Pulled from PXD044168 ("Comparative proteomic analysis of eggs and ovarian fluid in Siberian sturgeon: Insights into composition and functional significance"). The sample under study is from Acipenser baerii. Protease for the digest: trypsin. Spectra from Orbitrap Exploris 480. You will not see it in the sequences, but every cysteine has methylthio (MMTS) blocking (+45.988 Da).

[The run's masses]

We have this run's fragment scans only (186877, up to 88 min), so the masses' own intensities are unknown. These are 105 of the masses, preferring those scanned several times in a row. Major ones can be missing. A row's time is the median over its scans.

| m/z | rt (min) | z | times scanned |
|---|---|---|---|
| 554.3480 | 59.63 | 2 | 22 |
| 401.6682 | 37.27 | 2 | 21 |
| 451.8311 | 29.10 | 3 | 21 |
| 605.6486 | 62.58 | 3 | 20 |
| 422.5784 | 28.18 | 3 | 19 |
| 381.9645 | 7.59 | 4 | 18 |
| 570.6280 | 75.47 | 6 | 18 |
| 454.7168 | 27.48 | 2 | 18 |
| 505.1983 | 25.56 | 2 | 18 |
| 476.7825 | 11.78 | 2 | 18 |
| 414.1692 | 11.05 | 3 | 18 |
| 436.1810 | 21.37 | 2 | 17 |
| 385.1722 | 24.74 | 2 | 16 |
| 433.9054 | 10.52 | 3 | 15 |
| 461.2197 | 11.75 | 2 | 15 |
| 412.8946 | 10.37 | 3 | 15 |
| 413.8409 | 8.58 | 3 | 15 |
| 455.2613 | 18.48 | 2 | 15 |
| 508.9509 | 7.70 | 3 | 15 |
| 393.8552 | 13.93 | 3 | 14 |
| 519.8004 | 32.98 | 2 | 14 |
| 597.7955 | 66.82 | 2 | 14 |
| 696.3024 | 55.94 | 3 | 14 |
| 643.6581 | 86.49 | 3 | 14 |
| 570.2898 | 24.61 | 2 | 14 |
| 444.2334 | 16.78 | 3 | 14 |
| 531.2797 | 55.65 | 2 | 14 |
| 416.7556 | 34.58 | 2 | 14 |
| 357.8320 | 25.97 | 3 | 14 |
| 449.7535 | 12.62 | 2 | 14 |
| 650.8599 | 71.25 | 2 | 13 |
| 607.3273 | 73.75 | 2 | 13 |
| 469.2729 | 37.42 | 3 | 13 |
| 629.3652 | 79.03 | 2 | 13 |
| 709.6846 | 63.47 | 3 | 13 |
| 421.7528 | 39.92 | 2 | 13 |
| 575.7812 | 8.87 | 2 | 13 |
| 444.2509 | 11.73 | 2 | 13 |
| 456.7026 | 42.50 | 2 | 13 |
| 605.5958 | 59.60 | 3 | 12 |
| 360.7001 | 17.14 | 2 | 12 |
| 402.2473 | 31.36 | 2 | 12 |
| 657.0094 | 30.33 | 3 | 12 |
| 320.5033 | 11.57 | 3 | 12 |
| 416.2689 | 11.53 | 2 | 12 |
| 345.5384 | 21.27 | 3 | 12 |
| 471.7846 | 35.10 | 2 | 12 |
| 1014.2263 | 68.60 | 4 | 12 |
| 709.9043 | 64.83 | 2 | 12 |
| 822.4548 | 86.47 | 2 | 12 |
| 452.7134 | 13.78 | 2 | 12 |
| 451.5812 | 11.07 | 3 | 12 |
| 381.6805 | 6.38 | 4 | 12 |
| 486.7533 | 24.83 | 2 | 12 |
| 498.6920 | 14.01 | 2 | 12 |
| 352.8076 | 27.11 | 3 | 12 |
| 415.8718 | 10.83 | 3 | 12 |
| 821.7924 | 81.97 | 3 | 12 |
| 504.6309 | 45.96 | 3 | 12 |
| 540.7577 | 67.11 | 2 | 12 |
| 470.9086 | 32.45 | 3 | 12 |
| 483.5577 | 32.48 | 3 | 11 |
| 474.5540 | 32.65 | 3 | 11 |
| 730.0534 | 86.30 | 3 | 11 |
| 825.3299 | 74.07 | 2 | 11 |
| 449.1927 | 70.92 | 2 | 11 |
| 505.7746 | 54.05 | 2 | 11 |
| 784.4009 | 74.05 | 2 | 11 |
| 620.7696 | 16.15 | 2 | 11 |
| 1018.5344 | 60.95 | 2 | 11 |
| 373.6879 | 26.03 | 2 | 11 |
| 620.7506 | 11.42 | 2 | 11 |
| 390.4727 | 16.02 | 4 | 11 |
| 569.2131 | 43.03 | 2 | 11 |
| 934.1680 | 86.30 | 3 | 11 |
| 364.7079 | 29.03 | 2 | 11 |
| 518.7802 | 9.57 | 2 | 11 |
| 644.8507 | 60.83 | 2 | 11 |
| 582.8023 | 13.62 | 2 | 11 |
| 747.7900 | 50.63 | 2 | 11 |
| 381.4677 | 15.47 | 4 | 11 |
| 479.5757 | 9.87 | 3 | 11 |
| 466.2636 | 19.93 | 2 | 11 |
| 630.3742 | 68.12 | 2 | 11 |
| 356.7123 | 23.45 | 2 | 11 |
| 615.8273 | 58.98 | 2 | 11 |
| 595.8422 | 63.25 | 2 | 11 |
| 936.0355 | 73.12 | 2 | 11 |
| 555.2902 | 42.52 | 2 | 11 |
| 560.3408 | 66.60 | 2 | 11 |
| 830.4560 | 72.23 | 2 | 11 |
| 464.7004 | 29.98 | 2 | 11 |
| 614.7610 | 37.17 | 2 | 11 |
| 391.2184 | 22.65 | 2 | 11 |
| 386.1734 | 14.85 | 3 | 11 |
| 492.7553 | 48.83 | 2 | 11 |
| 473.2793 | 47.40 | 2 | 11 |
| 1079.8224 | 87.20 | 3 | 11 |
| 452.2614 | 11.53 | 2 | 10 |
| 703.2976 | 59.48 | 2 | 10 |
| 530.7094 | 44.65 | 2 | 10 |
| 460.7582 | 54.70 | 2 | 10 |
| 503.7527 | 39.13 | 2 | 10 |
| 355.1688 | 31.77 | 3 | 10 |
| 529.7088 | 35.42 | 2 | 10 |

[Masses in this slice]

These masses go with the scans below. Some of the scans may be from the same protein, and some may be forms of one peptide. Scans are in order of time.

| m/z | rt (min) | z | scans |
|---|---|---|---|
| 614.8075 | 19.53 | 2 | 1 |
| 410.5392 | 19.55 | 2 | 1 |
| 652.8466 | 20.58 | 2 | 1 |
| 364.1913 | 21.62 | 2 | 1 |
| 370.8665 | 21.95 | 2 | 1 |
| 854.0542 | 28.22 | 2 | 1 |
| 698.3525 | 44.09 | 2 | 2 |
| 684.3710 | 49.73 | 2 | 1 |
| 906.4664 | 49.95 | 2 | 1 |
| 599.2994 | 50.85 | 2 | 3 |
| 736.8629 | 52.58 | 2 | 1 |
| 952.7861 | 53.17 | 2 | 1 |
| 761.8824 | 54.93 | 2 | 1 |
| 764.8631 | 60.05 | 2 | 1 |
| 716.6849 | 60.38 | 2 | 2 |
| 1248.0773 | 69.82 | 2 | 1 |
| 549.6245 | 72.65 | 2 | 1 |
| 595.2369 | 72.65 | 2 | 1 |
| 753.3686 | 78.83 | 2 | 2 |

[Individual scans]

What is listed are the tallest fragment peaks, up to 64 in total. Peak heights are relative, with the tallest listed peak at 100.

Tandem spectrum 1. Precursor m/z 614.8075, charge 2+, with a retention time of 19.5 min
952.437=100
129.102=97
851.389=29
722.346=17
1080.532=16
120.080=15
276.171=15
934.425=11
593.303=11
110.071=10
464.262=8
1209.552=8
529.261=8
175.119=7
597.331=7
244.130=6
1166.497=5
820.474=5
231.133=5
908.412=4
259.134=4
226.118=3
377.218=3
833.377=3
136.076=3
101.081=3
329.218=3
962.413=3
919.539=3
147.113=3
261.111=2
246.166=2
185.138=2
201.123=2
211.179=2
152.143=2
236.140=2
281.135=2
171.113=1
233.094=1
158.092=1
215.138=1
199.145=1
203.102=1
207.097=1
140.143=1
Rank 1: FKTEEEAFAR as its M+1 isotope - 99%
Protein: Alpha-aminoadipic semialdehyde dehydrogenase (ALDH7A1, A0AAD8GKT7, Acipenser oxyrinchus)
Peak identities:
952.437 → y8
851.389 → y7
722.346 → y6
1080.532 → y9
120.080 → immonium F
276.171 → b2
934.425 → y8-H2O
593.303 → y5
464.262 → y4
175.119 → y1
377.218 → b3
833.377 → y7-H2O
158.092 → y1-NH3

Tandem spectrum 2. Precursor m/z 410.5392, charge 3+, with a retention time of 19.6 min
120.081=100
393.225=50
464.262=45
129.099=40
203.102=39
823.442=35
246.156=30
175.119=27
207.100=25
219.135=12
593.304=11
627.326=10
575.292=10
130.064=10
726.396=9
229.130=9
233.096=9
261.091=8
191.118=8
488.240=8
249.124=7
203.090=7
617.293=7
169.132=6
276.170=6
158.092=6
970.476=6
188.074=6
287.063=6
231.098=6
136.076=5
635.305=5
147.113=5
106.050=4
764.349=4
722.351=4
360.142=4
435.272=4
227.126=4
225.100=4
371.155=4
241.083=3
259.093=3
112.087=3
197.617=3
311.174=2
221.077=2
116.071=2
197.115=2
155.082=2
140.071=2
Rank 1: FKTEEEAFAR as its M+2 isotope - 99%
Protein: Alpha-aminoadipic semialdehyde dehydrogenase (ALDH7A1, A0AAD8GKT7, Acipenser oxyrinchus)
Peak identities:
120.081 → immonium F
393.225 → y3
464.262 → y4
203.102 → internal TE-CO
246.156 → y2
175.119 → y1
593.304 → y5
575.292 → y5-H2O
229.130 → y2-NH3
617.293 → b5-H2O
276.170 → b2
158.092 → y1-NH3
231.098 → internal TE
635.305 → b5
764.349 → b6
722.351 → y6
360.142 → internal TEE
241.083 → internal EE-H2O
259.093 → internal EE
112.087 → immonium R-NH3
197.115 → y3²⁺

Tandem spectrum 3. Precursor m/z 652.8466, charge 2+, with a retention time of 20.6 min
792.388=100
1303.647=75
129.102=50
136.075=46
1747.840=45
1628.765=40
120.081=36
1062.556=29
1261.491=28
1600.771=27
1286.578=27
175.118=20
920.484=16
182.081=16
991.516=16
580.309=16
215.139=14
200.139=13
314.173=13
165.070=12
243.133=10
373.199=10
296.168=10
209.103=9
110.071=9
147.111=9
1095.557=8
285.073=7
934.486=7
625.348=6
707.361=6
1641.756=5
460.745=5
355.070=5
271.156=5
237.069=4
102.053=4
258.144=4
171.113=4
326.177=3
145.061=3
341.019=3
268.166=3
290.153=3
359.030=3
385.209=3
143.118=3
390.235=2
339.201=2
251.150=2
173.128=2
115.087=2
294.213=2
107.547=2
Rank 1: ELAAKPDIYER - 99%
Protein: DNA helicase (EOD39_3613, A0A444UM31, Acipenser ruthenus)
Peak identities:
792.388 → y6
136.075 → immonium Y
1062.556 → y9
175.118 → y1
920.484 → y7
991.516 → y8
580.309 → y4
215.139 → a2
314.173 → b3
243.133 → b2
460.745 → y7²⁺
385.209 → b4

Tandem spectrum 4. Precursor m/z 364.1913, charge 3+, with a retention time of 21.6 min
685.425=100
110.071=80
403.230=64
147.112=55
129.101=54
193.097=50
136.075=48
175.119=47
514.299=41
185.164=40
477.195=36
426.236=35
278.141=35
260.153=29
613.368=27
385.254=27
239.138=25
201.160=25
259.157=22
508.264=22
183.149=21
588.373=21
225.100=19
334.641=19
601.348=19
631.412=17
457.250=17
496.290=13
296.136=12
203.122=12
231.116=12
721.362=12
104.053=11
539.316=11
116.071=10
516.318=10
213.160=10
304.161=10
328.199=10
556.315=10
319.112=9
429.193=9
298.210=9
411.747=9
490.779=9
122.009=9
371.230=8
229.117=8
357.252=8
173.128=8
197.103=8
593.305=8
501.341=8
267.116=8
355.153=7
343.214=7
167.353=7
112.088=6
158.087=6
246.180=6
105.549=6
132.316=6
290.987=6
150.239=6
Rank 1: KAQCPIVER as its M+1 isotope - 99%
Protein: Small ribosomal subunit protein uS7 (RPS5, A0AAD8CQF3, Acipenser oxyrinchus)
Peak identities:
403.230 → y3
175.119 → y1
477.195 → b4
613.368 → y5
516.318 → y4
304.161 → y2
328.199 → b3
112.088 → immonium R-NH3

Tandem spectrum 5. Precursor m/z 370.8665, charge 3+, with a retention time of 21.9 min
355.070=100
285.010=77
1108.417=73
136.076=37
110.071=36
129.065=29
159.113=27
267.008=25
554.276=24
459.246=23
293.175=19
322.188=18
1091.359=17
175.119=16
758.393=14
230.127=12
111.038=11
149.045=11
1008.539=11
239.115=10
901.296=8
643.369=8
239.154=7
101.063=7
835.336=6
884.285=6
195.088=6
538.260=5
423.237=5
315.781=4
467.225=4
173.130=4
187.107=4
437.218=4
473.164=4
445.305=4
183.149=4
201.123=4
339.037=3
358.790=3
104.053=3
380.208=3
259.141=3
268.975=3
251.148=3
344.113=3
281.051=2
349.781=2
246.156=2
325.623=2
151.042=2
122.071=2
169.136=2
Rank 1: THIDAIHFR as its M+1 isotope - 99%
Protein: DNA helicase (EOD39_3613, A0A444UM31, Acipenser ruthenus)
Peak identities:
110.071 → immonium H
459.246 → y3
322.188 → y2
175.119 → y1
758.393 → y6
230.127 → y3²⁺
1008.539 → y8
239.115 → b2
643.369 → y5
538.260 → b5
467.225 → b4
437.218 → internal HIDA

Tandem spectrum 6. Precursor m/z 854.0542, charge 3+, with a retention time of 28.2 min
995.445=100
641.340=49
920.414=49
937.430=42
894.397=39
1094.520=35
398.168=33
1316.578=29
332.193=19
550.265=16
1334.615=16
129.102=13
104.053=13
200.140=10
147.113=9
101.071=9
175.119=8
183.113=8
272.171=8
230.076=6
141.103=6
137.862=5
Rank 1: QVDLHSEQPAGGDMVTSEQSMGQK as its M+1 isotope - 90%
Protein: DNA helicase (EOD39_3613, A0A444UM31, Acipenser ruthenus)
Peak identities:
995.445 → y9
920.414 → b8-NH3
937.430 → b8
894.397 → y8
1094.520 → y10
398.168 → internal PAGGD
1316.578 → b13-H2O
332.193 → y3
550.265 → y5
1334.615 → b13
129.102 → y1-H2O
104.053 → immonium M
200.140 → a2
147.113 → y1
101.071 → a1
230.076 → internal GGD

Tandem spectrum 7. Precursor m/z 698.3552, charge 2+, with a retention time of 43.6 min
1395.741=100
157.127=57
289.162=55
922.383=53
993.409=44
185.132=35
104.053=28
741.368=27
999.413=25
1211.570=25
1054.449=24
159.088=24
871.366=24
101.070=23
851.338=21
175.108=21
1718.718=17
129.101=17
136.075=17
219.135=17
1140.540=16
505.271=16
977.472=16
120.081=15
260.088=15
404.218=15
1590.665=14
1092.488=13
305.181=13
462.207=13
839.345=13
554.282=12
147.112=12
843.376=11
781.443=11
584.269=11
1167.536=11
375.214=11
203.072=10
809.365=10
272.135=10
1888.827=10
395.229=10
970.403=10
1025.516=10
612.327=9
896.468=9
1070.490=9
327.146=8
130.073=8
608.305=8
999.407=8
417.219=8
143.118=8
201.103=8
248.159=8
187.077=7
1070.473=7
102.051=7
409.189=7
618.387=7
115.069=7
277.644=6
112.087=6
Rank 1: ALADEDYLTVTGK - 90%
Protein: DNA helicase (EOD39_3613, A0A444UM31, Acipenser ruthenus)
Peak identities:
1211.570 → y11
129.101 → y1-H2O
136.075 → immonium Y
1140.540 → y10
305.181 → y3
147.112 → y1
781.443 → y7
1025.516 → y9
896.468 → y8
618.387 → y6

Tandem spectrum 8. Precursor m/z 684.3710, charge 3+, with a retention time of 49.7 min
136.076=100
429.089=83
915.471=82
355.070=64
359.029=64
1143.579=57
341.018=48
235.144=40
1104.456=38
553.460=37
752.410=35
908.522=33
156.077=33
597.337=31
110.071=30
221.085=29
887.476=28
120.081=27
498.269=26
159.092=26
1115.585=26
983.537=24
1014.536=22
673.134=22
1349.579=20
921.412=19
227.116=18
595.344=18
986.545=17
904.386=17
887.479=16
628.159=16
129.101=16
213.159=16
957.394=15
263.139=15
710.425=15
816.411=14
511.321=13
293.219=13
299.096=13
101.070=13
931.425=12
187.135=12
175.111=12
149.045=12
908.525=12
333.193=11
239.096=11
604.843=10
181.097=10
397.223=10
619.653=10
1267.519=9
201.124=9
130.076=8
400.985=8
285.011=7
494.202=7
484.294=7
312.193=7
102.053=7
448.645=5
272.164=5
Rank 1: VIDRPGNYVEPTIVTGLAH - 99%
Protein: Alpha-aminoadipic semialdehyde dehydrogenase (ALDH7A1, A0AAD8GKT7, Acipenser oxyrinchus)
Peak identities:
136.076 → immonium Y
915.471 → b8
1143.579 → b10
752.410 → b7
908.522 → y9
156.077 → y1
597.337 → y6
110.071 → immonium H
887.476 → a8
498.269 → y5
1115.585 → a10
1014.536 → b9
227.116 → y2
986.545 → a9
213.159 → b2
710.425 → y7
397.223 → y4
484.294 → b4
312.193 → internal PTI
272.164 → internal TGL

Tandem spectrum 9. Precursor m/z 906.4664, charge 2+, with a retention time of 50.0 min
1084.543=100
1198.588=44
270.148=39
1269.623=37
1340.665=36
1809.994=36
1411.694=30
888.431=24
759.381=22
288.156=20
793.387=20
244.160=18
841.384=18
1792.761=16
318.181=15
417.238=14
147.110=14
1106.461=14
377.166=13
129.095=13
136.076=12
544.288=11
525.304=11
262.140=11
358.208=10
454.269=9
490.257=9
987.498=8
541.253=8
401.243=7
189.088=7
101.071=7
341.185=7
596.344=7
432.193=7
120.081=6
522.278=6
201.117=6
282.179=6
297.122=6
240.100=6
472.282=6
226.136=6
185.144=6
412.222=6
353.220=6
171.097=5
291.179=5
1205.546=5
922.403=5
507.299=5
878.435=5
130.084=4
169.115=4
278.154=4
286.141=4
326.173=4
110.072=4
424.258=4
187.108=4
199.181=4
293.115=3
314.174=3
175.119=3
Rank 1: TSVLAAANPVESQWNPK - 99%
Protein: DNA helicase (EOD39_3613, A0A444UM31, Acipenser ruthenus)
Peak identities:
1084.543 → y9
1198.588 → y10
270.148 → b3-H2O
1269.623 → y11
1340.665 → y12
1411.694 → y13
888.431 → y7
759.381 → y6
288.156 → b3
147.110 → y1
544.288 → y4
525.304 → b6-H2O
358.208 → y3
454.269 → b5-H2O
987.498 → y8
401.243 → b4
189.088 → b2
101.071 → immonium Q
341.185 → y3-NH3
596.344 → b7-H2O
472.282 → b5
130.084 → y1-NH3
326.173 → internal PVE
187.108 → internal SV

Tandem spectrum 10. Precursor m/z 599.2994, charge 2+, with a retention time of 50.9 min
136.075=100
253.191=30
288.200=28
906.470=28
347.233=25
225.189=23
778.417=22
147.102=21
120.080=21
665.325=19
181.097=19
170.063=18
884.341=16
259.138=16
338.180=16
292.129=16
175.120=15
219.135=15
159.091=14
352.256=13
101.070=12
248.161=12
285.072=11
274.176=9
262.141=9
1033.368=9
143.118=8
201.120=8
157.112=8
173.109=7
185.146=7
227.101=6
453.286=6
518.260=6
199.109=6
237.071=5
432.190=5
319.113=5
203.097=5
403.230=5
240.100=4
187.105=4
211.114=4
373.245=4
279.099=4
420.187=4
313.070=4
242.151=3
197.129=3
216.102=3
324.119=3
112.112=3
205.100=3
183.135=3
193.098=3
Rank 1: YQQLFDDLR - 99%
Protein: DNA helicase (EOD39_3613, A0A444UM31, Acipenser ruthenus)
Peak identities:
136.075 → immonium Y
288.200 → y2
906.470 → y7
778.417 → y6
120.080 → immonium F
665.325 → y5
292.129 → b2
175.120 → y1
101.070 → immonium Q
518.260 → y4
403.230 → y3
420.187 → b3

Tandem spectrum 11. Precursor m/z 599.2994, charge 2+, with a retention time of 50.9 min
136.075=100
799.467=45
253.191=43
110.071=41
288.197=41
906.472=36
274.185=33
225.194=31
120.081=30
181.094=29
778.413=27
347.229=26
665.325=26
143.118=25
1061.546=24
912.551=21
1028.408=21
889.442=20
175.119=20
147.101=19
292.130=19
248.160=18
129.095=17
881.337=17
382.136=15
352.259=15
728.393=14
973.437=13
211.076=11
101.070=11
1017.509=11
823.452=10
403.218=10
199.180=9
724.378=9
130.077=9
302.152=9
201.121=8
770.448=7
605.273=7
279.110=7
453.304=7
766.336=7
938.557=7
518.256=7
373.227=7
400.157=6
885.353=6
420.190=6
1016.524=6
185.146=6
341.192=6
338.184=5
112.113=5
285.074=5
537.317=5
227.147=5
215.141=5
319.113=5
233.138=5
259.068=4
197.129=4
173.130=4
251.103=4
The same precursor as scan 10 and at about the same time. The peaks in common include scan 10's b2, b3, y1, y2, y4, y5, y6 and y7.
Rank 1: YQQLFDDLR - 99%
Protein: DNA helicase (EOD39_3613, A0A444UM31, Acipenser ruthenus)
Peak identities:
136.075 → immonium Y
288.197 → y2
906.472 → y7
120.081 → immonium F
778.413 → y6
665.325 → y5
889.442 → y7-NH3
175.119 → y1
292.130 → b2
101.070 → immonium Q
1017.509 → y8-NH3
518.256 → y4
420.190 → b3
1016.524 → y8-H2O

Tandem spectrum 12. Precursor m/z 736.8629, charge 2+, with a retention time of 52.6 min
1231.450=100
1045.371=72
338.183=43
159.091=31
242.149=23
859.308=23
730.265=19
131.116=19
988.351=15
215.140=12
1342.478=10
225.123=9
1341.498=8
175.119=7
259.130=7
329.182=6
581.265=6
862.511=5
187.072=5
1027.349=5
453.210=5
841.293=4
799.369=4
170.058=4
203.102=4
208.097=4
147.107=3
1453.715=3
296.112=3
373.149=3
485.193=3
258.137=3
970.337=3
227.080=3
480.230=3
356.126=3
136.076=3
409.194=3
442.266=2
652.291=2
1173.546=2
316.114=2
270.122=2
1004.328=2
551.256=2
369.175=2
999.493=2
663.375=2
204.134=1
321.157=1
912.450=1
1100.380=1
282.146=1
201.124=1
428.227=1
Rank 1: QGLSSSIFTTDMGK as its M+1 isotope - 85%; QLGSSSIFTTDMGK as its M+1 isotope - 5%
Protein: Alpha-aminoadipic semialdehyde dehydrogenase (ALDH7A1, A0AAD8GKT7, Acipenser oxyrinchus)
Peak identities for the leading candidate:
799.369 → y7
652.291 → y6
1173.546 → y11
551.256 → y5
369.175 → b4-NH3
999.493 → y9
204.134 → y2
912.450 → y8
282.146 → b3-NH3

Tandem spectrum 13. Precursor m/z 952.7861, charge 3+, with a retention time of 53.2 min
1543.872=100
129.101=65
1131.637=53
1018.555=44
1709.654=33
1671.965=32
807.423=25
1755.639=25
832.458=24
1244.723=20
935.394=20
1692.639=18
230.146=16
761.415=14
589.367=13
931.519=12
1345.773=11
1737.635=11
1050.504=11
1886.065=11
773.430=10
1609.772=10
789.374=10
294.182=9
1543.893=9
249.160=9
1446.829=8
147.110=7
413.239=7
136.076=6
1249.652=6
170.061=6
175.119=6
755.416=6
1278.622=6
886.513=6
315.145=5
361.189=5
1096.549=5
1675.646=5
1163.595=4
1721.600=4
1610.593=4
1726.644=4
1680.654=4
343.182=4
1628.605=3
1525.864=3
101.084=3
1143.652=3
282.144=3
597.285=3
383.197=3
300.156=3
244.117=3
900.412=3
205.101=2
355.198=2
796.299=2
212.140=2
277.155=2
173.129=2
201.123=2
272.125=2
Rank 1: YIDPTSKEEENASLDLNEPLYMQR as its M+1 isotope - 90%
Protein: DNA helicase (EOD39_3613, A0A444UM31, Acipenser ruthenus)
Peak identities:
807.423 → y6
1050.504 → y8
789.374 → b14²⁺
249.160 → a2
136.076 → immonium Y
175.119 → y1
1278.622 → y10
1163.595 → y9
597.285 → y4
277.155 → b2

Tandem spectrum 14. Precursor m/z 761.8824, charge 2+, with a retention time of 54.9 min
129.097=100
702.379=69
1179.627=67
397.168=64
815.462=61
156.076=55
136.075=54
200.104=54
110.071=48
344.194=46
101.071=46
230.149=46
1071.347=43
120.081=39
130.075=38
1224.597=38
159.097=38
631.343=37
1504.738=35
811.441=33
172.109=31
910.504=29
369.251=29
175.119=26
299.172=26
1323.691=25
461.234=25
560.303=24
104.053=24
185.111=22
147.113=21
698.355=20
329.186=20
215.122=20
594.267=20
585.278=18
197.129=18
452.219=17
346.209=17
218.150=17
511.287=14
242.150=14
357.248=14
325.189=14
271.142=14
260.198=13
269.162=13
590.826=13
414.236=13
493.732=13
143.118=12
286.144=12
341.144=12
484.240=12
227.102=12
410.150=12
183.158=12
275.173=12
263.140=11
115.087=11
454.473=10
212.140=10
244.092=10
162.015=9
Rank 1: QAVDMYLAAVDQAK - 99%
Protein: Alpha-aminoadipic semialdehyde dehydrogenase (ALDH7A1, A0AAD8GKT7, Acipenser oxyrinchus)
Peak identities:
702.379 → y7
397.168 → b4-NH3
815.462 → y8
136.075 → immonium Y
200.104 → b2
101.071 → a1
1224.597 → y11
631.343 → y6
172.109 → a2
299.172 → b3
461.234 → y4
560.303 → y5
104.053 → immonium M
147.113 → y1
329.186 → y3-NH3
346.209 → y3
218.150 → y2
242.150 → internal AAV

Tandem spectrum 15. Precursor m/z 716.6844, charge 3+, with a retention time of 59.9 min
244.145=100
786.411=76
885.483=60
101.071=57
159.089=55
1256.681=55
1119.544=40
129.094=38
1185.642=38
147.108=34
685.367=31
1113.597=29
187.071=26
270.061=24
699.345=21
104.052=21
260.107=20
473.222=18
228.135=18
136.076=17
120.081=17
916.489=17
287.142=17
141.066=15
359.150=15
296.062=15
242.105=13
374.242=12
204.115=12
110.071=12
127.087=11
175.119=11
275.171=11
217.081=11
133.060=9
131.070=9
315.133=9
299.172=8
Rank 1: none found
Several fragments fit a peptide of similar m/z: ADQDTMQVAADIVTSSHVQK [z=3] - b2 187.071, y2 275.171, b3 315.133, y3 374.242, y6 685.367, y7 786.411, y8 885.483, y10 1113.597

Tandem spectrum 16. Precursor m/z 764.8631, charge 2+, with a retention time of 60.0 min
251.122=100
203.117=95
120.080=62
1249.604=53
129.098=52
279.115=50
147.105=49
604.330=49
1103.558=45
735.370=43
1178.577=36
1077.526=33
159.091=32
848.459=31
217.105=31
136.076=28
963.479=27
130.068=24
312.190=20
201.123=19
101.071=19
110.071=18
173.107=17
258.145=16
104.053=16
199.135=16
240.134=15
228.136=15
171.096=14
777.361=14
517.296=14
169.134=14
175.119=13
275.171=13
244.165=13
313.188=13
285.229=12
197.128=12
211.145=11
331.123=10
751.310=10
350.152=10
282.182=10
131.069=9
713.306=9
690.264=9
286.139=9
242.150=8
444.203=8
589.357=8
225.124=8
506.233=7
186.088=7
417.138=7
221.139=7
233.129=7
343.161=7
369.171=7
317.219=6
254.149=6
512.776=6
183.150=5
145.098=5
Rank 1: FMATNDLMSELQK as its M+1 isotope - 90%
Peak identities:
251.122 → a2
120.080 → immonium F
1249.604 → y11
279.115 → b2
604.330 → y5
735.370 → y6
1178.577 → y10
1077.526 → y9
848.459 → y7
963.479 → y8
101.071 → immonium Q
258.145 → y2-NH3
104.053 → immonium M
517.296 → y4
275.171 → y2
331.123 → internal TND
350.152 → b3
242.150 → internal LQ
343.161 → internal NDL

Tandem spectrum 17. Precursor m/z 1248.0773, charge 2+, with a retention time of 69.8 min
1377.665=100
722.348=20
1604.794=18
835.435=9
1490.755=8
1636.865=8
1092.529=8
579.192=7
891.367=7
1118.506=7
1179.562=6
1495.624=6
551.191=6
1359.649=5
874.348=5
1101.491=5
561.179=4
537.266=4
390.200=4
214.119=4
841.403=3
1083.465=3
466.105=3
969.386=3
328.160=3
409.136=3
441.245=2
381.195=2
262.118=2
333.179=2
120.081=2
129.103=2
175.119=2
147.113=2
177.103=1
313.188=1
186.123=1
Rank 1: GSDCGIVNVNIPTSGAEIGGAFGGEK - 99%
Protein: Alpha-aminoadipic semialdehyde dehydrogenase (ALDH7A1, A0AAD8GKT7, Acipenser oxyrinchus)
Peak identities:
1377.665 → y15
722.348 → y8
1604.794 → y17
835.435 → y9
1490.755 → y16
1092.529 → y12
579.192 → b6
891.367 → b9
1118.506 → b11
1179.562 → y13
1359.649 → y15-H2O
874.348 → b9-NH3
1101.491 → b11-NH3
561.179 → b6-H2O
537.266 → y5
390.200 → y4
214.119 → internal VN
466.105 → b5
328.160 → internal NVN
441.245 → internal NVNI
262.118 → internal FGG
333.179 → y3
120.081 → immonium F
129.103 → y1-H2O
147.113 → y1
313.188 → internal VNV
186.123 → internal VN-CO

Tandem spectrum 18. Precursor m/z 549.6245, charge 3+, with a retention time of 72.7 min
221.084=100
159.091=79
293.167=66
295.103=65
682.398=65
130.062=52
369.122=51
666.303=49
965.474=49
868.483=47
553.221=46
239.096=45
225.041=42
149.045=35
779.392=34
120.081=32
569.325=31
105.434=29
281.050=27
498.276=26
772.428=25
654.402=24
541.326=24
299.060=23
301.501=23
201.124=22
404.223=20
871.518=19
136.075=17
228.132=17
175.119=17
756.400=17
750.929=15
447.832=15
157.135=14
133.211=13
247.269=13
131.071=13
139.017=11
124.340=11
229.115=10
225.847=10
Rank 1: RVNQAIWLLCTGAR - 99%
Protein: Small ribosomal subunit protein uS7 (RPS5, A0AAD8CQF3, Acipenser oxyrinchus)
Peak identities:
159.091 → immonium W
682.398 → b6
666.303 → y6
965.474 → y8
868.483 → b7
553.221 → y5
779.392 → y7
569.325 → b5
498.276 → b4
654.402 → a6
404.223 → y4
175.119 → y1

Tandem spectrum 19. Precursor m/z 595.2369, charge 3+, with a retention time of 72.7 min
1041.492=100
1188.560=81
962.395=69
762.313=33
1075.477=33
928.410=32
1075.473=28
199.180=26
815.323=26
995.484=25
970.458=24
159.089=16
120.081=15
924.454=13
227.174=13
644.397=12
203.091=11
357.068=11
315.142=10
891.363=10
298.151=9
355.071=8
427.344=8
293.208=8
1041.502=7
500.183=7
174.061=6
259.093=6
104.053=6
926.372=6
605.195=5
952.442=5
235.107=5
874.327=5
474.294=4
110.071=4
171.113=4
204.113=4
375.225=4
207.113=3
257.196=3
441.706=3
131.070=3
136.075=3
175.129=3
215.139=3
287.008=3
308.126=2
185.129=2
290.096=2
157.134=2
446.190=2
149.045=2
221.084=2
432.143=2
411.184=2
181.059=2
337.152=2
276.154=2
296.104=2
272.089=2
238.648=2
Rank 1: no peptide assigned

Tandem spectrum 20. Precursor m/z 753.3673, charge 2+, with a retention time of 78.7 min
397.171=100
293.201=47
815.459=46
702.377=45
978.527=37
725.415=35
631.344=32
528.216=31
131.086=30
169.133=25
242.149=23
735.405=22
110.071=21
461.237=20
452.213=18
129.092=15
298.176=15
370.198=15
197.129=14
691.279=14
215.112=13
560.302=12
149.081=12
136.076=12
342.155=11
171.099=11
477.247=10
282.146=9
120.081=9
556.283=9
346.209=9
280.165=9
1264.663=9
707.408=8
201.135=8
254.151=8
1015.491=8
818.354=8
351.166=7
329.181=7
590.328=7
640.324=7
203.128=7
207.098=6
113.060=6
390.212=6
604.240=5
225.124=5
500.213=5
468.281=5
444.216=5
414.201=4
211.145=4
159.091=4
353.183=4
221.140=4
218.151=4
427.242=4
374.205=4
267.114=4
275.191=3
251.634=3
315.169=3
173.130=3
Compared with scan 14, this peptide measures about 17.03 Da lighter. The peaks in common include that scan's y2, y3, y4, y5, y6, y7 and y8. Shifted by that mass: scan 14's b3 to 282.146.
Rank 1: (-17.03)-QAVDMYLAAVDQAK - 99%
Protein: Alpha-aminoadipic semialdehyde dehydrogenase (ALDH7A1, A0AAD8GKT7, Acipenser oxyrinchus)
Peak identities:
397.171 → b4
815.459 → y8
702.377 → y7
978.527 → y9
631.344 → y6
528.216 → b5
242.149 → internal AAV
461.237 → y4
691.279 → b6
560.302 → y5
136.076 → immonium Y
282.146 → b3
346.209 → y3
254.151 → a3
329.181 → y3-NH3
444.216 → y4-NH3
414.201 → internal AVDQ
218.151 → y2

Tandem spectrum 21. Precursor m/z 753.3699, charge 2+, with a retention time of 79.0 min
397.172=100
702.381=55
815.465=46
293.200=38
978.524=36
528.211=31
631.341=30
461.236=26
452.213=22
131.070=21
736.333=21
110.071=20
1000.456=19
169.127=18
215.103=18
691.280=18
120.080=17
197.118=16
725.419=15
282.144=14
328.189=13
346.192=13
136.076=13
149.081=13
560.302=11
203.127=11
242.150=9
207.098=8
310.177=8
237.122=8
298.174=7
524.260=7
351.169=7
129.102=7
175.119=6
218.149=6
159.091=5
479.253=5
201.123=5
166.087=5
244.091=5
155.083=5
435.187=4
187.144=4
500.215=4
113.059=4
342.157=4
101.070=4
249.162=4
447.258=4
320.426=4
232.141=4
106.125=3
The same precursor as scan 20 and at about the same time. The peaks in common include that scan's b6, y2, y4, y5, y6, y7, y8 and y9.
Rank 1: (-17.03)-QAVDMYLAAVDQAK - 99%
Protein: Alpha-aminoadipic semialdehyde dehydrogenase (ALDH7A1, A0AAD8GKT7, Acipenser oxyrinchus)
Peak identities:
397.172 → b4
702.381 → y7
815.465 → y8
978.524 → y9
528.211 → b5
631.341 → y6
461.236 → y4
215.103 → internal VD
691.280 → b6
282.144 → b3
136.076 → immonium Y
560.302 → y5
242.150 → internal AAV
129.102 → y1-H2O
218.149 → y2
201.123 → y2-NH3
244.091 → internal DQ
155.083 → a2
500.215 → a5
101.070 → immonium Q

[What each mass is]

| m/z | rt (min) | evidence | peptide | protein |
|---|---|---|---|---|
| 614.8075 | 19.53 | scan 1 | FKTEEEAFAR as its M+1 isotope | ALDH7A1 |
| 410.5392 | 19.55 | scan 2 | FKTEEEAFAR as its M+2 isotope | ALDH7A1 |
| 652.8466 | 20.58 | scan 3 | ELAAKPDIYER | DNA helicase (A0A444UM31) |
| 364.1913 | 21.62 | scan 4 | KAQCPIVER as its M+1 isotope | RPS5 |
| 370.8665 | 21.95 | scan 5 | THIDAIHFR as its M+1 isotope | DNA helicase (A0A444UM31) |
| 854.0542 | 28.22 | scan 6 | QVDLHSEQPAGGDMVTSEQSMGQK as its M+1 isotope | DNA helicase (A0A444UM31) |
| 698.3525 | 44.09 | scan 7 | ALADEDYLTVTGK | DNA helicase (A0A444UM31) |
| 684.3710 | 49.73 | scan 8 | VIDRPGNYVEPTIVTGLAH | ALDH7A1 |
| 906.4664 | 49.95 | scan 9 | TSVLAAANPVESQWNPK | DNA helicase (A0A444UM31) |
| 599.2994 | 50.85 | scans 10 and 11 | YQQLFDDLR | DNA helicase (A0A444UM31) |
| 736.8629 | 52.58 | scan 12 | QGLSSSIFTTDMGK as its M+1 isotope | ALDH7A1 |
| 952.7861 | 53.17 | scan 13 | YIDPTSKEEENASLDLNEPLYMQR as its M+1 isotope | DNA helicase (A0A444UM31) |
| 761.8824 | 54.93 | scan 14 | QAVDMYLAAVDQAK | ALDH7A1 |
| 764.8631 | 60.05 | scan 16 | FMATNDLMSELQK as its M+1 isotope | - |
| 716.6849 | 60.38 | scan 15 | unlabelled | - |
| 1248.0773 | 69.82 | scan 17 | GSDCGIVNVNIPTSGAEIGGAFGGEK | ALDH7A1 |
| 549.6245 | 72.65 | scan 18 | RVNQAIWLLCTGAR | RPS5 |
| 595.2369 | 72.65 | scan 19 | unlabelled | - |
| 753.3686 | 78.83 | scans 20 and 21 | (-17.03)-QAVDMYLAAVDQAK | ALDH7A1 |

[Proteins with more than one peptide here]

- Scans 1, 2, 8, 12, 14, 17, 20 and 21: 5 peptides of Alpha-aminoadipic semialdehyde dehydrogenase (ALDH7A1, A0AAD8GKT7, Acipenser oxyrinchus). These scans cover residues 379-392, 404-422, 441-450, 456-469 and 478-503 of its 542 residues.
- Scans 3, 5, 6, 7, 9, 10, 11 and 13: 7 peptides of DNA helicase (EOD39_3613, A0A444UM31, Acipenser ruthenus). These scans cover residues 735-758, 782-805, 1023-1031, 1060-1070, 1220-1236, 1429-1437 and 1455-1467 of its 1472 residues.
- Scans 4 and 18: 2 peptides of Small ribosomal subunit protein uS7 (RPS5, A0AAD8CQF3, Acipenser oxyrinchus). These scans cover residues 132-140 and 215-228 of its 273 residues.